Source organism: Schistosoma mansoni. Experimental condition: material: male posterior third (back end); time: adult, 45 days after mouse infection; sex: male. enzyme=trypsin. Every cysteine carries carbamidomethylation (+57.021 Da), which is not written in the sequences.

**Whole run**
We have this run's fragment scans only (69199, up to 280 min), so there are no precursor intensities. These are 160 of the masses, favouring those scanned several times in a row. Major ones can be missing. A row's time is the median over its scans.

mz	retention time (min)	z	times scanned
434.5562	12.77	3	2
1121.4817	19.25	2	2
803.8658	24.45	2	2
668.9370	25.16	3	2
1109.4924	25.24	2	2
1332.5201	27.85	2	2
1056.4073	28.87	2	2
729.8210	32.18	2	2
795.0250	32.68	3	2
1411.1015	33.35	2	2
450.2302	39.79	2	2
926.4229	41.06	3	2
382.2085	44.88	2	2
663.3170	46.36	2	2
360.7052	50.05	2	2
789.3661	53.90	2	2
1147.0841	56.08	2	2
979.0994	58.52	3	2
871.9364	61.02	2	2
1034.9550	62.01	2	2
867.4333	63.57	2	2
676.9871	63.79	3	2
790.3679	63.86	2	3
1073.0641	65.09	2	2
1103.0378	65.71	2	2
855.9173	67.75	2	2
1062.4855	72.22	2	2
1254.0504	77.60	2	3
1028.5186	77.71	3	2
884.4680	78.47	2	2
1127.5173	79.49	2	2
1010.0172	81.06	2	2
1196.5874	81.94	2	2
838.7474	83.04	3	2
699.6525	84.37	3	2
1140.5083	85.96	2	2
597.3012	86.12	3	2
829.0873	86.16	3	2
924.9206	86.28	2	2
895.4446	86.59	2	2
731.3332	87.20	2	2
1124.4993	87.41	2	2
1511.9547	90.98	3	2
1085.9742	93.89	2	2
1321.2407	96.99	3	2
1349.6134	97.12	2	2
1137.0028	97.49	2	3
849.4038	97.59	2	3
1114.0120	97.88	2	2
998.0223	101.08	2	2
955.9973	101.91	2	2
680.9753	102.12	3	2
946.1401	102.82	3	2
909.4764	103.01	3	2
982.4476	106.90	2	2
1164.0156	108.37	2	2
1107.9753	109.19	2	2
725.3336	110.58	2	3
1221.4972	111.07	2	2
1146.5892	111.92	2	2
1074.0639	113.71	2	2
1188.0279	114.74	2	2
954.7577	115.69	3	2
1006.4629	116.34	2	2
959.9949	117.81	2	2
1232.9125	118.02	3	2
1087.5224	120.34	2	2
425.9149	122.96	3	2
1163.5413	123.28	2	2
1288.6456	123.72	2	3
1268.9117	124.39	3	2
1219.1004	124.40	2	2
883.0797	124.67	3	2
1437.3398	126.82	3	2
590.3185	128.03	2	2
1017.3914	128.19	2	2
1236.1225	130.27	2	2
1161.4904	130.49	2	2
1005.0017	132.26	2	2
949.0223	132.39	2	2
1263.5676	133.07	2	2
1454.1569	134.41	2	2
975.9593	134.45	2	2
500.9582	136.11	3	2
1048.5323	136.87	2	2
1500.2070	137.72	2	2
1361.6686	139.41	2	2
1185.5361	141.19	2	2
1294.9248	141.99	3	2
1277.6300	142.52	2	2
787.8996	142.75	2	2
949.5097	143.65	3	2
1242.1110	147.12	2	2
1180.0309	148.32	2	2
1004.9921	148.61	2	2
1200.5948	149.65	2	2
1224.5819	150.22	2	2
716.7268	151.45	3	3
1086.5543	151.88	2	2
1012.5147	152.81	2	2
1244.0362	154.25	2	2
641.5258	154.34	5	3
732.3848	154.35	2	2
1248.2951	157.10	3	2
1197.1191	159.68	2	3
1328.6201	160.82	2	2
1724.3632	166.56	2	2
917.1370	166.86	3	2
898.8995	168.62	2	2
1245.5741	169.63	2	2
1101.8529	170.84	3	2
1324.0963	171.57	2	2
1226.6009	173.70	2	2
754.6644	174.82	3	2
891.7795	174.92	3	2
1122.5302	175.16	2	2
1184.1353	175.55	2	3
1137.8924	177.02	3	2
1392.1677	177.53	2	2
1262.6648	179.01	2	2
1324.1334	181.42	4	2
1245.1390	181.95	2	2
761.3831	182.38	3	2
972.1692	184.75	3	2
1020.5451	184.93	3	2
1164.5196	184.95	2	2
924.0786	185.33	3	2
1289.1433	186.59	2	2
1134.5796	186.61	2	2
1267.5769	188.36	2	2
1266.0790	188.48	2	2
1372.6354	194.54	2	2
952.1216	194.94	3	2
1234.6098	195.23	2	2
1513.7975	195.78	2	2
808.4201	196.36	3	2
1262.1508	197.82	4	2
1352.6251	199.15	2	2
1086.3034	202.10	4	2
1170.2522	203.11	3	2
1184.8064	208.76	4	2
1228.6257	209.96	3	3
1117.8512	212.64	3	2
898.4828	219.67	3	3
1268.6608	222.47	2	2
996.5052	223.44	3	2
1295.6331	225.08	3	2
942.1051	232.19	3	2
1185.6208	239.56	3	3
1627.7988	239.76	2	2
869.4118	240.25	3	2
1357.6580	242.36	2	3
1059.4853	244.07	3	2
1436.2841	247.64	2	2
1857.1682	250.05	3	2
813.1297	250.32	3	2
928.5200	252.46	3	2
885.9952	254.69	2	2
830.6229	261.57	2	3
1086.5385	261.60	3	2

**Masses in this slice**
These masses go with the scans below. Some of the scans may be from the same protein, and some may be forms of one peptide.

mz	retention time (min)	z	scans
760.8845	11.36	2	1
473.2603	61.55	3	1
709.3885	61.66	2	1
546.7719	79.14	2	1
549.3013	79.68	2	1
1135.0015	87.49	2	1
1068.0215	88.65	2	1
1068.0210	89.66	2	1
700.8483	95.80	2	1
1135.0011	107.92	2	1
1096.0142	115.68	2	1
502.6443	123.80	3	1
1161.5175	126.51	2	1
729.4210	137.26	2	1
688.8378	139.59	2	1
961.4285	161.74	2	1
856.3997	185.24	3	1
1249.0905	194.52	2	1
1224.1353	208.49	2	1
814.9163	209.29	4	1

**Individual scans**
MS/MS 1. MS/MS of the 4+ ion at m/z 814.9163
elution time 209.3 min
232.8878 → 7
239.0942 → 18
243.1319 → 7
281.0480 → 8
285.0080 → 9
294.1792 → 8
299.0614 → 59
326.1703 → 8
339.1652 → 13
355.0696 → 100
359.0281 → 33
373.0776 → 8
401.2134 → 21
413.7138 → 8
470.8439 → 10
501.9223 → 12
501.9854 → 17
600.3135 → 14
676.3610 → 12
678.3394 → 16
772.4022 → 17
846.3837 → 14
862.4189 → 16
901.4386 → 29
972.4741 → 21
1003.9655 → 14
Peptide candidates: unidentified

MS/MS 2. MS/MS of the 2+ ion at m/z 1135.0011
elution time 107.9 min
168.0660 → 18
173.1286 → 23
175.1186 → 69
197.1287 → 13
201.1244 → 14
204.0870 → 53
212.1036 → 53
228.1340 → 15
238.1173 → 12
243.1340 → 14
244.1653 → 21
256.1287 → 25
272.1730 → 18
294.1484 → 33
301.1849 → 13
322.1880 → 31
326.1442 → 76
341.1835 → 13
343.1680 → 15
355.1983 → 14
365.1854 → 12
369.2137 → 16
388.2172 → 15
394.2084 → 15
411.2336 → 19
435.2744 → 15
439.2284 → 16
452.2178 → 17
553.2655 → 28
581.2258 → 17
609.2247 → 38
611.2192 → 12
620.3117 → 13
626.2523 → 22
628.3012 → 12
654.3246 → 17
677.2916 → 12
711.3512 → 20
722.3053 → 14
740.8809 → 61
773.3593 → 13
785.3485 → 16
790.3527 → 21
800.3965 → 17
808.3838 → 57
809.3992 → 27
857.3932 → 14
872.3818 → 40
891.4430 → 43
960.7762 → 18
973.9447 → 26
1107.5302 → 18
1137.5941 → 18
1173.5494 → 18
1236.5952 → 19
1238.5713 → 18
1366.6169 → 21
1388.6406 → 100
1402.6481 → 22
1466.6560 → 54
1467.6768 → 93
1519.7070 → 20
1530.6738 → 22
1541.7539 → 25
Peptide candidates: {"AGGDPNNITEEDAISTMTSAM(ox)K": "90%"}
Source protein: Proteasome subunit beta (G4LYE6)
What each peak is: y2 at 294.1484, y3 at 365.1854, y4 at 452.2178, y5 at 553.2655, y7 at 785.3485, y8 at 872.3818, y14 at 1530.6738, b7 at 626.2523, y3-CH4SO at 301.1849, y4-CH4SO at 388.2172, y6-CH4SO at 620.3117, y8-CH4SO at 808.3838, y11-CH4SO at 1107.5302, b7-NH3 at 609.2247, b8-NH3 at 722.3053

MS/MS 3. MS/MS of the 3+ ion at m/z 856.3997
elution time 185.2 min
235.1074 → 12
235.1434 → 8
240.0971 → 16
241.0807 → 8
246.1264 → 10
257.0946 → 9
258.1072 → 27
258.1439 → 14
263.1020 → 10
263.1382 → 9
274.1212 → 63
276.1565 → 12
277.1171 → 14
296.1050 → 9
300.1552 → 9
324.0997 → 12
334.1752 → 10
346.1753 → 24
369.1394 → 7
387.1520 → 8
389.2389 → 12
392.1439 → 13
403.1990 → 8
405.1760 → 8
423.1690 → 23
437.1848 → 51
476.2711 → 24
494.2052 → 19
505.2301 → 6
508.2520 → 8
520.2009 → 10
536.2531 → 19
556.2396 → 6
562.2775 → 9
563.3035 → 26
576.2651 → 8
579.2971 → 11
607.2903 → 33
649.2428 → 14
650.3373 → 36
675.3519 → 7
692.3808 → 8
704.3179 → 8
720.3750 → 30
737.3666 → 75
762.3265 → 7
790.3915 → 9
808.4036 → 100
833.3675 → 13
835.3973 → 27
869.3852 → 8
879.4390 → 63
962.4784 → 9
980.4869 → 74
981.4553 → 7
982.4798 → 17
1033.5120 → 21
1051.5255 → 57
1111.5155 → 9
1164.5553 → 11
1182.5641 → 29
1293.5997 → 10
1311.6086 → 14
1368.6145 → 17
Peptide candidates: not identified

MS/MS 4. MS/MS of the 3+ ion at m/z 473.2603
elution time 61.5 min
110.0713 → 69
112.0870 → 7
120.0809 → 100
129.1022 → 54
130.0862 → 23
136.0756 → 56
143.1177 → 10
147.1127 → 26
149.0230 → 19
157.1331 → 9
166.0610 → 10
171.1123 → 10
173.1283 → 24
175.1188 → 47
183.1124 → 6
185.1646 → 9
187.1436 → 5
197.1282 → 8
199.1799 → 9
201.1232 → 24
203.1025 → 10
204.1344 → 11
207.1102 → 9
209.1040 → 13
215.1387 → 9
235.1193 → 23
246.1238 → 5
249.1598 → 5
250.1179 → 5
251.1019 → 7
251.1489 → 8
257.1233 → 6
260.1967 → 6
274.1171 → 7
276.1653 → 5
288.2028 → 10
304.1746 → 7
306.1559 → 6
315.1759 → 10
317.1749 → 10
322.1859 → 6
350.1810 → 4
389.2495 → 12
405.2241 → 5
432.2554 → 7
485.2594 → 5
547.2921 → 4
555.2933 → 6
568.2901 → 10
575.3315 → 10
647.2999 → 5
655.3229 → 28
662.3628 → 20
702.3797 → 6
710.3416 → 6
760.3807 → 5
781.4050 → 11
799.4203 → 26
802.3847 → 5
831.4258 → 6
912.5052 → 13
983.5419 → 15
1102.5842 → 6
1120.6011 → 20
Peptide candidates: {"LSPHALHSWITR": "99%"}
Source protein: Proteasome subunit beta (G4LYE6)
What each peak is: y1 at 175.1188, y2 at 276.1653, y3 at 389.2495, y4 at 575.3315, y5 at 662.3628, y6 at 799.4203, y7 at 912.5052, y8 at 983.5419, y9 at 1120.6011, b2 at 201.1232, y6-H2O at 781.4050, y9-H2O at 1102.5842, b2-H2O at 183.1124, a2 at 173.1283, internal-PHA at 306.1559, internal-HAL at 322.1859, Imm-H at 110.0713, Imm-R-NH3 at 112.0870

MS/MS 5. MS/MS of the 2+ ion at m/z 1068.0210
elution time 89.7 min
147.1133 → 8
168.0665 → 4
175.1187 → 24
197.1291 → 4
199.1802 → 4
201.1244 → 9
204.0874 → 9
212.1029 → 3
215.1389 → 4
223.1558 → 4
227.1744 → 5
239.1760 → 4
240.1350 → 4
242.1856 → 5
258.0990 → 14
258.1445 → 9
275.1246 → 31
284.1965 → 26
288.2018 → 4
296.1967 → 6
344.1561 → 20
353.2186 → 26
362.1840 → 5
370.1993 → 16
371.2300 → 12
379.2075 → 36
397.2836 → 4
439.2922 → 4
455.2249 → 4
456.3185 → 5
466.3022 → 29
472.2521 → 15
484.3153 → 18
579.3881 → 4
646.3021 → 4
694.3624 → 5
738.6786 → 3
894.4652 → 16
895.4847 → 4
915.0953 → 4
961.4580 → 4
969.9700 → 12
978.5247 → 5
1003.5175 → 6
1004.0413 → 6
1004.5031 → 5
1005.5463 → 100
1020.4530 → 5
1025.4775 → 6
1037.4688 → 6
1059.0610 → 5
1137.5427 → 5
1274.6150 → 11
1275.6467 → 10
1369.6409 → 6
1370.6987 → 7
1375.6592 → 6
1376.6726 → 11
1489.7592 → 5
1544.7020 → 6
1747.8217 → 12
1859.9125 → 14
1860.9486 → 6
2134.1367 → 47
Peptide candidates: {"HHIEELTHQDSLLSDGFR via the M+1 peak": "99%"}
Source protein: Proteasome subunit beta (G4LYE6)
What each peak is: y1 at 175.1187, y3 at 379.2075, y8 at 894.4652, y10 at 1137.5427, y11 at 1274.6150, y12 at 1375.6592, y16 at 1859.9125, b2 at 275.1246, b5 at 646.3021, y3-NH3 at 362.1840, b3-H2O at 370.1993, y12 isotope at 1376.6726

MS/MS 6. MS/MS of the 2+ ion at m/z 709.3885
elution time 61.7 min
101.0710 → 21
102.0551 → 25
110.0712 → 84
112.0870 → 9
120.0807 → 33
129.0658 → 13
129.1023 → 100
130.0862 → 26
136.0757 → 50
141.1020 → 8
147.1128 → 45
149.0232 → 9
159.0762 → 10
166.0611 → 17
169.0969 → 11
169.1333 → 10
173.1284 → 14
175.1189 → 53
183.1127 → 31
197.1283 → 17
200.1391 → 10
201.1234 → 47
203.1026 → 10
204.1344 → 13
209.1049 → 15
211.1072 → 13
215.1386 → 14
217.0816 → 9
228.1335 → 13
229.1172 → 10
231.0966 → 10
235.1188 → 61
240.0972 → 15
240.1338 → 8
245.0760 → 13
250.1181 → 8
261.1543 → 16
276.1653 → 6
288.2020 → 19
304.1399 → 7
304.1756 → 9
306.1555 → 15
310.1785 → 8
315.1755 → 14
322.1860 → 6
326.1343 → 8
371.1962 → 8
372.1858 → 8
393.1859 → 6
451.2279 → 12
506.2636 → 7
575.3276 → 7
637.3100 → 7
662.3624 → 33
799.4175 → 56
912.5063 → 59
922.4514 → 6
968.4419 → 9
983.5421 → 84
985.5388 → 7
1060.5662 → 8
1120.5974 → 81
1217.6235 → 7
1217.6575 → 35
The same neutral mass as scan 4, in a different charge state and at about the same time. Recurring here: scan 4's y1, y2, y4, y5, y6, y7, y8 and y9.
Peptide candidates: {"LSPHALHSWITR": "99%"}
Source protein: Proteasome subunit beta (G4LYE6)
What each peak is: y1 at 175.1189, y2 at 276.1653, y4 at 575.3276, y5 at 662.3624, y6 at 799.4175, y7 at 912.5063, y8 at 983.5421, y9 at 1120.5974, y10 at 1217.6575, b2 at 201.1234, b5 at 506.2636, b6^2 at 310.1785, b2-H2O at 183.1127, a2 at 173.1284, internal-IT-H2O at 197.1283, internal-HA at 209.1049, internal-IT at 215.1386, internal-PH at 235.1188, internal-PHA at 306.1555, internal-HAL at 322.1860, internal-SPHA at 393.1859, Imm-H at 110.0712, Imm-R-NH3 at 112.0870

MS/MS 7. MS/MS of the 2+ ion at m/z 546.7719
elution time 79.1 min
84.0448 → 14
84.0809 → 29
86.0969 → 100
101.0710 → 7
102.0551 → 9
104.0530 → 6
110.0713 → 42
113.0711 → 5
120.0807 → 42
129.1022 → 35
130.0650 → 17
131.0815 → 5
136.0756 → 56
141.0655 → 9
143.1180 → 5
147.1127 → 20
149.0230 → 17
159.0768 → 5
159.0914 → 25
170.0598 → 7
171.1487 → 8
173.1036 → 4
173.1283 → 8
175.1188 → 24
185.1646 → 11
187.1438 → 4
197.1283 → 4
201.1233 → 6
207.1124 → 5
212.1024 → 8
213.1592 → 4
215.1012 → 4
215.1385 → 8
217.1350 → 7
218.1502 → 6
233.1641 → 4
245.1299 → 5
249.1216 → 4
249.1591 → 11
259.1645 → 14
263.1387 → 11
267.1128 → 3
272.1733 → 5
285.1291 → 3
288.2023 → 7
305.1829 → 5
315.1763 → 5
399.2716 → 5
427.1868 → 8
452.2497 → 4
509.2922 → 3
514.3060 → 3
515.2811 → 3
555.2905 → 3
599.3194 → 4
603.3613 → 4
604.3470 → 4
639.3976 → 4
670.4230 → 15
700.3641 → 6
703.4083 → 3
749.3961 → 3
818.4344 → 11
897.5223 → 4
Peptide candidates: {"GTAYTFFSAK": "99%"}
Source protein: RNA helicase (G4V8E4)
What each peak is: y1 at 147.1127, y2 at 218.1502, y3 at 305.1829, y4 at 452.2497, y5 at 599.3194, y6 at 700.3641, b2 at 159.0768, y1-H2O at 129.1022, y2-NH3 at 201.1233, b2-H2O at 141.0655, b3-H2O at 212.1024, a2 at 131.0815, Imm-K-NH3 at 84.0809, Imm-F at 120.0807, Imm-Y at 136.0756

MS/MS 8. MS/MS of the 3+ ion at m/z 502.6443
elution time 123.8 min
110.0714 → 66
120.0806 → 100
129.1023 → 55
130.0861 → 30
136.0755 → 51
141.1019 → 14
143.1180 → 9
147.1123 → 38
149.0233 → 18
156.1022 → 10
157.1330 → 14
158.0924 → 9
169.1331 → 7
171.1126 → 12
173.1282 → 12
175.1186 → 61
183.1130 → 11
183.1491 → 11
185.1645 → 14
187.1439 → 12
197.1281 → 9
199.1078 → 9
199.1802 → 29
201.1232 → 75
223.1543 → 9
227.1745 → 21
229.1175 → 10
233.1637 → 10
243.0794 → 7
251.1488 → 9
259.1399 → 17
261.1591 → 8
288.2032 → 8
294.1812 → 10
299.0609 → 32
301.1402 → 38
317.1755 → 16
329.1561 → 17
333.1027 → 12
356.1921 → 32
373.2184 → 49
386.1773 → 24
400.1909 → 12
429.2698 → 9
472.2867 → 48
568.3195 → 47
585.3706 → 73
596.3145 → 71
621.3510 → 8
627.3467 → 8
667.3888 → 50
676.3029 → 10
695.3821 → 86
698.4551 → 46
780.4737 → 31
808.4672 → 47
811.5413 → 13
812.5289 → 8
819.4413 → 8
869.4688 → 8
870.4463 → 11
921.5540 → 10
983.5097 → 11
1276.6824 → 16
Peptide candidates: {"RGDGPIVLILVPTR": "99%"}
Source protein: RNA helicase (G4V8E4)
What each peak is: y1 at 175.1186, y3 at 373.2184, y4 at 472.2867, y5 at 585.3706, y6 at 698.4551, y7 at 811.5413, b3 at 329.1561, b4 at 386.1773, b6 at 596.3145, b7 at 695.3821, b8 at 808.4672, b9 at 921.5540, y1-NH3 at 158.0924, y2-NH3 at 259.1399, y3-NH3 at 356.1921, a6 at 568.3195, a7 at 667.3888, a8 at 780.4737

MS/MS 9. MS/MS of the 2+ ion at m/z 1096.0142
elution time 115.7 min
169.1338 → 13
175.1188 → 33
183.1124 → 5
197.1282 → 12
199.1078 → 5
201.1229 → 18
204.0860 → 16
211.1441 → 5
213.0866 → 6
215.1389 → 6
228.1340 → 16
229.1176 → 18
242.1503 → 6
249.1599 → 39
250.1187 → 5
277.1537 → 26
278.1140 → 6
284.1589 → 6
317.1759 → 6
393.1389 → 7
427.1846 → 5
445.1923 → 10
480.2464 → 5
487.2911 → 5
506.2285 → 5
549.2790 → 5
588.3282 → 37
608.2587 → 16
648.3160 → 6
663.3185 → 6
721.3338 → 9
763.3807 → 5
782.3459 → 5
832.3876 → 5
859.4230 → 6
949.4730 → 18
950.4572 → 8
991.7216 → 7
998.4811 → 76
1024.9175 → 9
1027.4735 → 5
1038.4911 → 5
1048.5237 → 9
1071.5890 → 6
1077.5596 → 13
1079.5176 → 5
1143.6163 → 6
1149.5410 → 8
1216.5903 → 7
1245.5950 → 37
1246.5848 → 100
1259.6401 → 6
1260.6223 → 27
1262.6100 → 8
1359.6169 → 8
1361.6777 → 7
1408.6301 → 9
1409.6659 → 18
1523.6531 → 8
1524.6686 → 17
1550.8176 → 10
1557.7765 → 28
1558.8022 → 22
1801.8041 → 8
Peptide candidates: {"YIINYDYPSQTEDYIHR via the M+1 peak": "85%"}
Source protein: RNA helicase (G4V8E4)
What each peak is: y1 at 175.1188, y4 at 588.3282, y6 at 832.3876, y10 at 1245.5950, y11 at 1408.6301, y12 at 1523.6531, b2 at 277.1537, a2 at 249.1599, internal-NYD at 393.1389, y12 isotope at 1524.6686

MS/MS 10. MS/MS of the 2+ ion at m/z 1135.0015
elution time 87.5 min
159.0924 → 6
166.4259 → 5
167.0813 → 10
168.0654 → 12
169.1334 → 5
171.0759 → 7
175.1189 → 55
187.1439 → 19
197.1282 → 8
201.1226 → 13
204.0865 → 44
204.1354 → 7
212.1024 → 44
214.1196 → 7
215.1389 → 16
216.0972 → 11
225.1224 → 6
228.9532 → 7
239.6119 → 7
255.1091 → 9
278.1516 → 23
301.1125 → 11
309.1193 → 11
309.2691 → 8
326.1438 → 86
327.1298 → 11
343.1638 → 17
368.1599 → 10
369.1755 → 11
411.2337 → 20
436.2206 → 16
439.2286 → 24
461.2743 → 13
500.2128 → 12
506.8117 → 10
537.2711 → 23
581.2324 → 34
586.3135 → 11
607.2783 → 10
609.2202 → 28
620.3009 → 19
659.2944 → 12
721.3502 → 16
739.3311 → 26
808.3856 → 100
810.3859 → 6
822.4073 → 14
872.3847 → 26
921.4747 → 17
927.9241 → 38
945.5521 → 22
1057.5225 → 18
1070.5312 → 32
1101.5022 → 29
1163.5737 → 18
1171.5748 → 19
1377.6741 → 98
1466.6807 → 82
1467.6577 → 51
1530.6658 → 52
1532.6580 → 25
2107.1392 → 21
Peptide candidates: {"AGGDPNNITEEDAISTM(ox)TSAMK": "90%"}
Source protein: Proteasome subunit beta (G4LYE6)
What each peak is: y2 at 278.1516, y4 at 436.2206, y5 at 537.2711, y8 at 872.3847, y14 at 1530.6658, b4 at 301.1125, b8 at 739.3311, y6-CH4SO at 620.3009, y7-CH4SO at 721.3502, y8-CH4SO at 808.3856, y17-NH3^2 at 927.9241, b7-NH3 at 609.2202

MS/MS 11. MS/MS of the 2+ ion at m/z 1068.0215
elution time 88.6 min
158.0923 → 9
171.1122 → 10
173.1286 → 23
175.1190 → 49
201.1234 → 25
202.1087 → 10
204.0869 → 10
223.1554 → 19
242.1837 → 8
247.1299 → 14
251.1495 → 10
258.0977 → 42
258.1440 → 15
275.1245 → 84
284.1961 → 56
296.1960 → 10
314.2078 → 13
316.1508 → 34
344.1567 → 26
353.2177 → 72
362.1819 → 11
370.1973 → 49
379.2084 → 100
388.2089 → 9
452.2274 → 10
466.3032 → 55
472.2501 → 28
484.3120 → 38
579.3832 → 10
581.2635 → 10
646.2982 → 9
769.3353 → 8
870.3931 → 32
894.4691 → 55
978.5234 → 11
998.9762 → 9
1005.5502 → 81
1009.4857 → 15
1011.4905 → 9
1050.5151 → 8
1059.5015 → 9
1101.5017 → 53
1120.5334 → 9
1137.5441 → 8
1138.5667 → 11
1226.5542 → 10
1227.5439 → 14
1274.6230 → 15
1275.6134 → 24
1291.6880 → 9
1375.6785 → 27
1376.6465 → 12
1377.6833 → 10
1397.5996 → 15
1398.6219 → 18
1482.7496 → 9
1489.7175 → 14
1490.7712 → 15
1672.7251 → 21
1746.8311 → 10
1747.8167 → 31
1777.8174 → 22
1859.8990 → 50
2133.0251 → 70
Peptide candidates: {"HHIEELTHQDSLLSDGFR via the M+1 peak": "99%"}
Source protein: Proteasome subunit beta (G4LYE6)
What each peak is: y1 at 175.1190, y3 at 379.2084, y5 at 581.2635, y8 at 894.4691, y9 at 1009.4857, y10 at 1137.5441, y11 at 1274.6230, y12 at 1375.6785, y15 at 1746.8311, y16 at 1859.8990, y17^2 at 998.9762, b2 at 275.1245, b3 at 388.2089, b5 at 646.2982, y1-NH3 at 158.0923, y3-NH3 at 362.1819, y10-NH3 at 1120.5334, b3-H2O at 370.1973, a2 at 247.1299, internal-SLL-H2O at 296.1960, internal-SLL at 314.2078, internal-DSL at 316.1508

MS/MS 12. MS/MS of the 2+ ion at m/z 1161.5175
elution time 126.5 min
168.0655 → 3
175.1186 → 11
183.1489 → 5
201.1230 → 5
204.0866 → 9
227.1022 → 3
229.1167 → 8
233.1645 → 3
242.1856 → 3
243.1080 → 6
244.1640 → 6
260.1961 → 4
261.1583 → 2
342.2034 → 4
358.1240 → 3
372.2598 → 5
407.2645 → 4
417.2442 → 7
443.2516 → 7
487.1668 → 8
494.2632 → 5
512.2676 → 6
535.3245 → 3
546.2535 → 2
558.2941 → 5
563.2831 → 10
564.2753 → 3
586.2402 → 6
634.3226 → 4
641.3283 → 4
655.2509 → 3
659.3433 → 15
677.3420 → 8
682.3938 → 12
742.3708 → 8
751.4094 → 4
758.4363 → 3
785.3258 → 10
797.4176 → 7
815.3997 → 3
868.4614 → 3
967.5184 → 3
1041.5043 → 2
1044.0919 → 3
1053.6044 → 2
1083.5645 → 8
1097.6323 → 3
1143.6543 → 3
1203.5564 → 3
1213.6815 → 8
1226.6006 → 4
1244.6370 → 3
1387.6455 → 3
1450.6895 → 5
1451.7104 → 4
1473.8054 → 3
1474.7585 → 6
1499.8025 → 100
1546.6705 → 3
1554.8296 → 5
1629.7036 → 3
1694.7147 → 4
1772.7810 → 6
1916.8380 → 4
Peptide candidates: {"VNQSTVM(ox)CCSGDVADFQFLK": "90%"}
Source protein: Proteasome subunit beta (G4LYE6)
What each peak is: y2 at 260.1961, y3 at 407.2645, y4 at 535.3245, y5 at 682.3938, y6 at 797.4176, y7 at 868.4614, y8 at 967.5184, y11 at 1226.6006, y13 at 1546.6705, y2-H2O at 242.1856, y14-CH4SO at 1629.7036, y17-CH4SO at 1916.8380

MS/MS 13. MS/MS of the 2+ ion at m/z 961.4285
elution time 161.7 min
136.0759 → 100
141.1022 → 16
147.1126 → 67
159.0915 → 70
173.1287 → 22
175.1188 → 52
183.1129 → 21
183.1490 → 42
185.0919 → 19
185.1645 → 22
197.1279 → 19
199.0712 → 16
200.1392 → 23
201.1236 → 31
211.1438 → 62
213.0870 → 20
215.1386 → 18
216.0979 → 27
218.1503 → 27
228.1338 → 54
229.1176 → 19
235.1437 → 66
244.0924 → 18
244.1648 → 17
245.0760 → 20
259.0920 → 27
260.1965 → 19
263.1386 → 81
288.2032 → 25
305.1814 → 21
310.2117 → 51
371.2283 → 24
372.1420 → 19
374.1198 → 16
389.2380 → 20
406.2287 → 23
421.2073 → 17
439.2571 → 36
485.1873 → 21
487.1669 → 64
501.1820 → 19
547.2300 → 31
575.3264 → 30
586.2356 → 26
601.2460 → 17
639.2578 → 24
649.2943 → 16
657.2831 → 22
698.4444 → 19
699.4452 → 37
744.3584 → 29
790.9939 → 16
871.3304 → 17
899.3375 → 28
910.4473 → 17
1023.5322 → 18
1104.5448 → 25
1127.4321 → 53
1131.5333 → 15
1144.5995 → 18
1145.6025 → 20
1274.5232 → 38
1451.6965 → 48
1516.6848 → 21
Peptide candidates: {"(pyro)-QYADDWHLDFIETSAK": "99%"}
Source protein: Putative ral (A0A3Q0KGP3)
What each peak is: y1 at 147.1126, y2 at 218.1503, y3 at 305.1814, y4 at 406.2287, y8 at 910.4473, y9 at 1023.5322, b7 at 899.3375, b9 at 1127.4321, b10 at 1274.5232, y2-H2O at 200.1392, y2-NH3 at 201.1236, a7 at 871.3304, Imm-Y at 136.0759, Imm-W at 159.0915

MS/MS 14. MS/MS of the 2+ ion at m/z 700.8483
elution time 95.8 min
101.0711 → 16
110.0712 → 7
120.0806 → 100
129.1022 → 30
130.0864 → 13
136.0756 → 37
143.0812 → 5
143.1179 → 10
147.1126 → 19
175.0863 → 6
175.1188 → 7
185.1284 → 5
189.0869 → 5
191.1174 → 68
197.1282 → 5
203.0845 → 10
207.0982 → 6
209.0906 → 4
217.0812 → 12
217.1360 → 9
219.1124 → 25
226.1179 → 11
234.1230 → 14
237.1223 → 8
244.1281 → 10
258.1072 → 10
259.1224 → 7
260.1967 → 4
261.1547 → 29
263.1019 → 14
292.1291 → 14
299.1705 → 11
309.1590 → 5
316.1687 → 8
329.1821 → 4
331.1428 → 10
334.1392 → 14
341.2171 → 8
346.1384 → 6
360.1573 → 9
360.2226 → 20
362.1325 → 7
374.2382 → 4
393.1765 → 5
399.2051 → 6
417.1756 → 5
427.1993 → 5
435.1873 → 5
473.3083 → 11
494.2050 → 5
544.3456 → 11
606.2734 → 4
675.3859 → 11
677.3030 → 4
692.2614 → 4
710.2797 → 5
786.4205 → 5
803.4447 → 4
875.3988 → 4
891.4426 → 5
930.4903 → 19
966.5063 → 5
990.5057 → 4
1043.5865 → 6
Peptide candidates: {"AFDTYQMAIVNK": "99%"}
Source protein: Proteasome subunit beta (G4LYE6)
What each peak is: y1 at 147.1126, y2 at 261.1547, y3 at 360.2226, y4 at 473.3083, y5 at 544.3456, y6 at 675.3859, y7 at 803.4447, y8 at 966.5063, b2 at 219.1124, b3 at 334.1392, b4 at 435.1873, y1-H2O at 129.1022, y1-NH3 at 130.0864, y2-NH3 at 244.1281, y7-NH3 at 786.4205, b4-H2O at 417.1756, a2 at 191.1174, internal-AI at 185.1284, internal-DT-CO at 189.0869, internal-MA at 203.0845, internal-DT at 217.0812, internal-FD at 263.1019, internal-YQ at 292.1291, internal-MAI at 316.1687, internal-QMA at 331.1428, internal-TYQ at 393.1765, internal-YQMA at 494.2050, Imm-Q at 101.0711, Imm-F at 120.0806, Imm-Y at 136.0756

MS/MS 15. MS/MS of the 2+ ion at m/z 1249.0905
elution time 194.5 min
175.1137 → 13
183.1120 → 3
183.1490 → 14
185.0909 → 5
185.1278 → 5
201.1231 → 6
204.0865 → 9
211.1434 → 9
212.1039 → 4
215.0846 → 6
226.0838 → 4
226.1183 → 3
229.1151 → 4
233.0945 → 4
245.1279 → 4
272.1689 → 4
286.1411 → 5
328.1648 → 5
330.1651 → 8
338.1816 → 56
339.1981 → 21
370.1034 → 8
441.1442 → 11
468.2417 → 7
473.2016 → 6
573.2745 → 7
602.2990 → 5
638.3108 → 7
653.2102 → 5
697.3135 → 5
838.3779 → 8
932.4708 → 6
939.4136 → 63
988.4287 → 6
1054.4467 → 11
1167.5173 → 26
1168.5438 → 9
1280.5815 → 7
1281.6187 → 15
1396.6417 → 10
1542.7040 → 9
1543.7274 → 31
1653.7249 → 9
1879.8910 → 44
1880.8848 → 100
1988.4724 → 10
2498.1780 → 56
Peptide candidates: {"MTLDGVPLQFDILDTAGQEDYR": "90%"}
Source protein: Putative ral (A0A3Q0KGP3)
What each peak is: y2 at 338.1816, y7 at 838.3779, y8 at 939.4136, y9 at 1054.4467, y10 at 1167.5173, y13 at 1542.7040, y16 at 1880.8848, b2 at 233.0945, y14-NH3 at 1653.7249, b2-H2O at 215.0846, b3-H2O at 328.1648, internal-PL-CO at 183.1490, internal-PL at 211.1434, internal-LDG at 286.1411, internal-TLD at 330.1651

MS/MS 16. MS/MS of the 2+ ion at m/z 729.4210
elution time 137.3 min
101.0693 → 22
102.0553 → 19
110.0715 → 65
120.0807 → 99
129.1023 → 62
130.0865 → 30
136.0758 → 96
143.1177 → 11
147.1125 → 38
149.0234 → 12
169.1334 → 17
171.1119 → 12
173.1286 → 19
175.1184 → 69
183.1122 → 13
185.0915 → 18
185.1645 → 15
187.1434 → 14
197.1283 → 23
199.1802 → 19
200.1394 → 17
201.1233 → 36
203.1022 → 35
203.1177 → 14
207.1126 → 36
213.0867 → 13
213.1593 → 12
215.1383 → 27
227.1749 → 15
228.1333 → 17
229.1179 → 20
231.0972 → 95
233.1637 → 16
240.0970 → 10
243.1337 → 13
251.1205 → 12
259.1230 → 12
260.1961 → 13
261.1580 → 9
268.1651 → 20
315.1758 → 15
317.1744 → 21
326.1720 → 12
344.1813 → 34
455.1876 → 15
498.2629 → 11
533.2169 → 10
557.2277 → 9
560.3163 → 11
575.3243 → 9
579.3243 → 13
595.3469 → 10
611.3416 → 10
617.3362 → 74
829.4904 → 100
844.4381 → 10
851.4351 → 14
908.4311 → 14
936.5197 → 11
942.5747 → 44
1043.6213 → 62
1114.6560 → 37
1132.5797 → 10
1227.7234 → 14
Peptide candidates: {"TELATLVLGNASLR": "99%"}
Source protein: Putative cop9 signalosome complex subunit (A0A3Q0KN54)
What each peak is: y1 at 175.1184, y5 at 560.3163, y6 at 617.3362, y8 at 829.4904, y9 at 942.5747, y10 at 1043.6213, y11 at 1114.6560, b2 at 231.0972, b3 at 344.1813, b2-H2O at 213.0867, b3-H2O at 326.1720, b6-H2O at 611.3416, a2 at 203.1022, Imm-E at 102.0553

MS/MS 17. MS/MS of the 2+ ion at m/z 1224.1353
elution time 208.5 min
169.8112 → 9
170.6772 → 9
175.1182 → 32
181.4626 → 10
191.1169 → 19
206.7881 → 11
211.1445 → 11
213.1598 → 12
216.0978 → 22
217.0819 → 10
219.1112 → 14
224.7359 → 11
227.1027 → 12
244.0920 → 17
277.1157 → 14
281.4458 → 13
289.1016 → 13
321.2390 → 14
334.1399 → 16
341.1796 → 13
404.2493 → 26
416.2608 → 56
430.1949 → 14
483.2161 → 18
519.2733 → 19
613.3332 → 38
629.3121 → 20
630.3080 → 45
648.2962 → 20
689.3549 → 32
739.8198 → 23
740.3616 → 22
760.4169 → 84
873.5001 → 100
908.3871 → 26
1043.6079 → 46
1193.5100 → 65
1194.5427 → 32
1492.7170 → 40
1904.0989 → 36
Peptide candidates: {"AFDTNVASLENELAVLIQDGSIK": "90%"}
Source protein: Putative cop9 signalosome complex subunit (A0A3Q0KN54)
What each peak is: y4 at 404.2493, y5 at 519.2733, y7 at 760.4169, y8 at 873.5001, y10 at 1043.6079, b2 at 219.1112, b3 at 334.1399, b6 at 648.2962, y6-NH3 at 630.3080, a2 at 191.1169, internal-DTNV at 430.1949

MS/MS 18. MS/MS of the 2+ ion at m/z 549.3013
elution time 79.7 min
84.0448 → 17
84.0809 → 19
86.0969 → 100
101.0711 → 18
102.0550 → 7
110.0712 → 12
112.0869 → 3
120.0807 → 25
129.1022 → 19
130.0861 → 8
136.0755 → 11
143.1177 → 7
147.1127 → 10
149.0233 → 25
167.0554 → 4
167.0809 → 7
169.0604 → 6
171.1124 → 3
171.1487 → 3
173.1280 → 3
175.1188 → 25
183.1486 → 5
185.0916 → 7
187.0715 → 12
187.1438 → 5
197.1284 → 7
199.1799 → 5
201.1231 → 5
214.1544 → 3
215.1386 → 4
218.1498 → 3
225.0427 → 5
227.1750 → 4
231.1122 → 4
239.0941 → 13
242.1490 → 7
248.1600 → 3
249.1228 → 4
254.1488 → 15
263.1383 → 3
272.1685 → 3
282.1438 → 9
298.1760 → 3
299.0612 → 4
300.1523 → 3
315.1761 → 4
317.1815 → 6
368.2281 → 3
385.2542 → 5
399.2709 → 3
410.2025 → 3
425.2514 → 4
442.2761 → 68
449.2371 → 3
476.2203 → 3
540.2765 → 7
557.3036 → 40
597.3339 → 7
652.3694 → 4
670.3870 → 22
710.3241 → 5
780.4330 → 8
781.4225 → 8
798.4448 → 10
Peptide candidates: {"EGIQIN(deam)GPLR": "99%"}
Source protein: Proteasome subunit beta (G4LYE6)
What each peak is: y1 at 175.1188, y3 at 385.2542, y4 at 442.2761, y5 at 557.3036, y6 at 670.3870, y7 at 798.4448, b2 at 187.0715, b3 at 300.1523, y3-NH3 at 368.2281, y4-NH3 at 425.2514, y5-NH3 at 540.2765, y7-NH3 at 781.4225, b2-H2O at 169.0604, b3-H2O at 282.1438, b4-H2O at 410.2025, a1 at 102.0550, internal-GI-CO at 143.1177, internal-GI at 171.1124, internal-IQ-CO at 214.1544, internal-IQ at 242.1490, Imm-E-H2O at 84.0448, Imm-L/I at 86.0969, Imm-Q at 101.0711, Imm-R-NH3 at 112.0869

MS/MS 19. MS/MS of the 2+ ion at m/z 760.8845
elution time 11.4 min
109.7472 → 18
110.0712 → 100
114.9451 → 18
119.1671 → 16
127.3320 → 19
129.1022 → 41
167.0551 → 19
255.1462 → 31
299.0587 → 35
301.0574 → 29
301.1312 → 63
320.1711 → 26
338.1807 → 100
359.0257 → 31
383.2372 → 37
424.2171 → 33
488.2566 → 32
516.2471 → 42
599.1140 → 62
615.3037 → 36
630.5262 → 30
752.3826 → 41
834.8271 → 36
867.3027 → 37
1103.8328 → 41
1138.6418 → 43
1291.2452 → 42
Peptide candidates: none found

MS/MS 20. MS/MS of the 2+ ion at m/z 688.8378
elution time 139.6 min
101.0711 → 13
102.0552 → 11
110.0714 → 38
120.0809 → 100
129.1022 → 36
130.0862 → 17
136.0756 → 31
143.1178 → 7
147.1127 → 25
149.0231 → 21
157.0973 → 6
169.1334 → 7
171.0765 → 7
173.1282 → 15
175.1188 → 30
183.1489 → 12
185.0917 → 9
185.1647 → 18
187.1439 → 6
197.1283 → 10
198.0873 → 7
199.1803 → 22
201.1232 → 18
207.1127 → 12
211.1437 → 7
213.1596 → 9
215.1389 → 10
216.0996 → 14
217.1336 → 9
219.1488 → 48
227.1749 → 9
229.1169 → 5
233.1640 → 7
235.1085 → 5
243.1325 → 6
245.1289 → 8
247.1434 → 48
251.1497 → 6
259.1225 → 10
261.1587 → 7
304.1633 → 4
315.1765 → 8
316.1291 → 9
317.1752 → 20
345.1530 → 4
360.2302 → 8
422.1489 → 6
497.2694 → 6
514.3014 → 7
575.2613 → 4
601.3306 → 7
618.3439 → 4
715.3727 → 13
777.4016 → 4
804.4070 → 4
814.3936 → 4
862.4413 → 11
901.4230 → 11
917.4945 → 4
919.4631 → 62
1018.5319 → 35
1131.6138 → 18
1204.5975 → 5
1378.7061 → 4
Peptide candidates: {"QSFLSFCNFVK": "90%"}
Source protein: Tubulin polymerization-promoting protein (A0A3Q0KVG0)
What each peak is: y1 at 147.1127, y6 at 814.3936, y7 at 901.4230, b2 at 216.0996, y1-H2O at 129.1022, y1-NH3 at 130.0862, b2-H2O at 198.0873, b3-H2O at 345.1530, a1 at 101.0711, internal-FCN at 422.1489, Imm-F at 120.0809
Looks chimeric with: FVIVGFNSPLER, 2+, precursor 689.38. Ions: y1 at 175.1188, b2 at 247.1434, y2 at 304.1633, b3 at 360.2302, y4 at 514.3014, y5 at 601.3306, y6 at 715.3727, y7 at 862.4413, y8 at 919.4631, y9 at 1018.5319, y10 at 1131.6138

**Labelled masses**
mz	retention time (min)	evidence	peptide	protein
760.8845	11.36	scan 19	unknown	-
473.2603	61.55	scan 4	LSPHALHSWITR	Proteasome subunit beta (G4LYE6)
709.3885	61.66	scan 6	LSPHALHSWITR	Proteasome subunit beta (G4LYE6)
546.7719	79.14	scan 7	GTAYTFFSAK	RNA helicase (G4V8E4)
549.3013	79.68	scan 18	EGIQIN(deam)GPLR	Proteasome subunit beta (G4LYE6)
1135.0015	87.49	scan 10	AGGDPNNITEEDAISTM(ox)TSAMK	Proteasome subunit beta (G4LYE6)
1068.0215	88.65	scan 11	HHIEELTHQDSLLSDGFR via the M+1 peak	Proteasome subunit beta (G4LYE6)
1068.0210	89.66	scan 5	HHIEELTHQDSLLSDGFR via the M+1 peak	Proteasome subunit beta (G4LYE6)
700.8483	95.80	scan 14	AFDTYQMAIVNK	Proteasome subunit beta (G4LYE6)
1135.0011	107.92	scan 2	AGGDPNNITEEDAISTMTSAM(ox)K	Proteasome subunit beta (G4LYE6)
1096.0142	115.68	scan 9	YIINYDYPSQTEDYIHR via the M+1 peak	RNA helicase (G4V8E4)
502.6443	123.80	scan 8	RGDGPIVLILVPTR	RNA helicase (G4V8E4)
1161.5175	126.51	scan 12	VNQSTVM(ox)CCSGDVADFQFLK	Proteasome subunit beta (G4LYE6)
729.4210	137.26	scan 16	TELATLVLGNASLR	Putative cop9 signalosome complex subunit (A0A3Q0KN54)
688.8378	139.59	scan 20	QSFLSFCNFVK	Tubulin polymerization-promoting protein (A0A3Q0KVG0)
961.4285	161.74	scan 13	(pyro)-QYADDWHLDFIETSAK	Putative ral (A0A3Q0KGP3)
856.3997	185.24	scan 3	unknown	-
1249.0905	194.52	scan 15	MTLDGVPLQFDILDTAGQEDYR	Putative ral (A0A3Q0KGP3)
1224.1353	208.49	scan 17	AFDTNVASLENELAVLIQDGSIK	Putative cop9 signalosome complex subunit (A0A3Q0KN54)
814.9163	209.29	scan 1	unknown	-

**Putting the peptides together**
- Scans 2, 4, 5, 6, 10, 11, 12, 14 and 18: 6 peptides of Proteasome subunit beta (G4LYE6). These scans cover residues 67-116, 181-202 and 211-232 of its 247 residues.
- Scans 7, 8 and 9: 3 peptides of RNA helicase (G4V8E4). These scans cover residues 147-160, 388-404 and 415-424 of its 875 residues.
- Scans 13 and 15: 2 peptides of Putative ral (A0A3Q0KGP3). These scans cover residues 47-68 and 137-152 of its 203 residues.
- Scans 16 and 17: 2 peptides of Putative cop9 signalosome complex subunit (A0A3Q0KN54). These scans cover residues 416-429 and 504-526 of its 593 residues.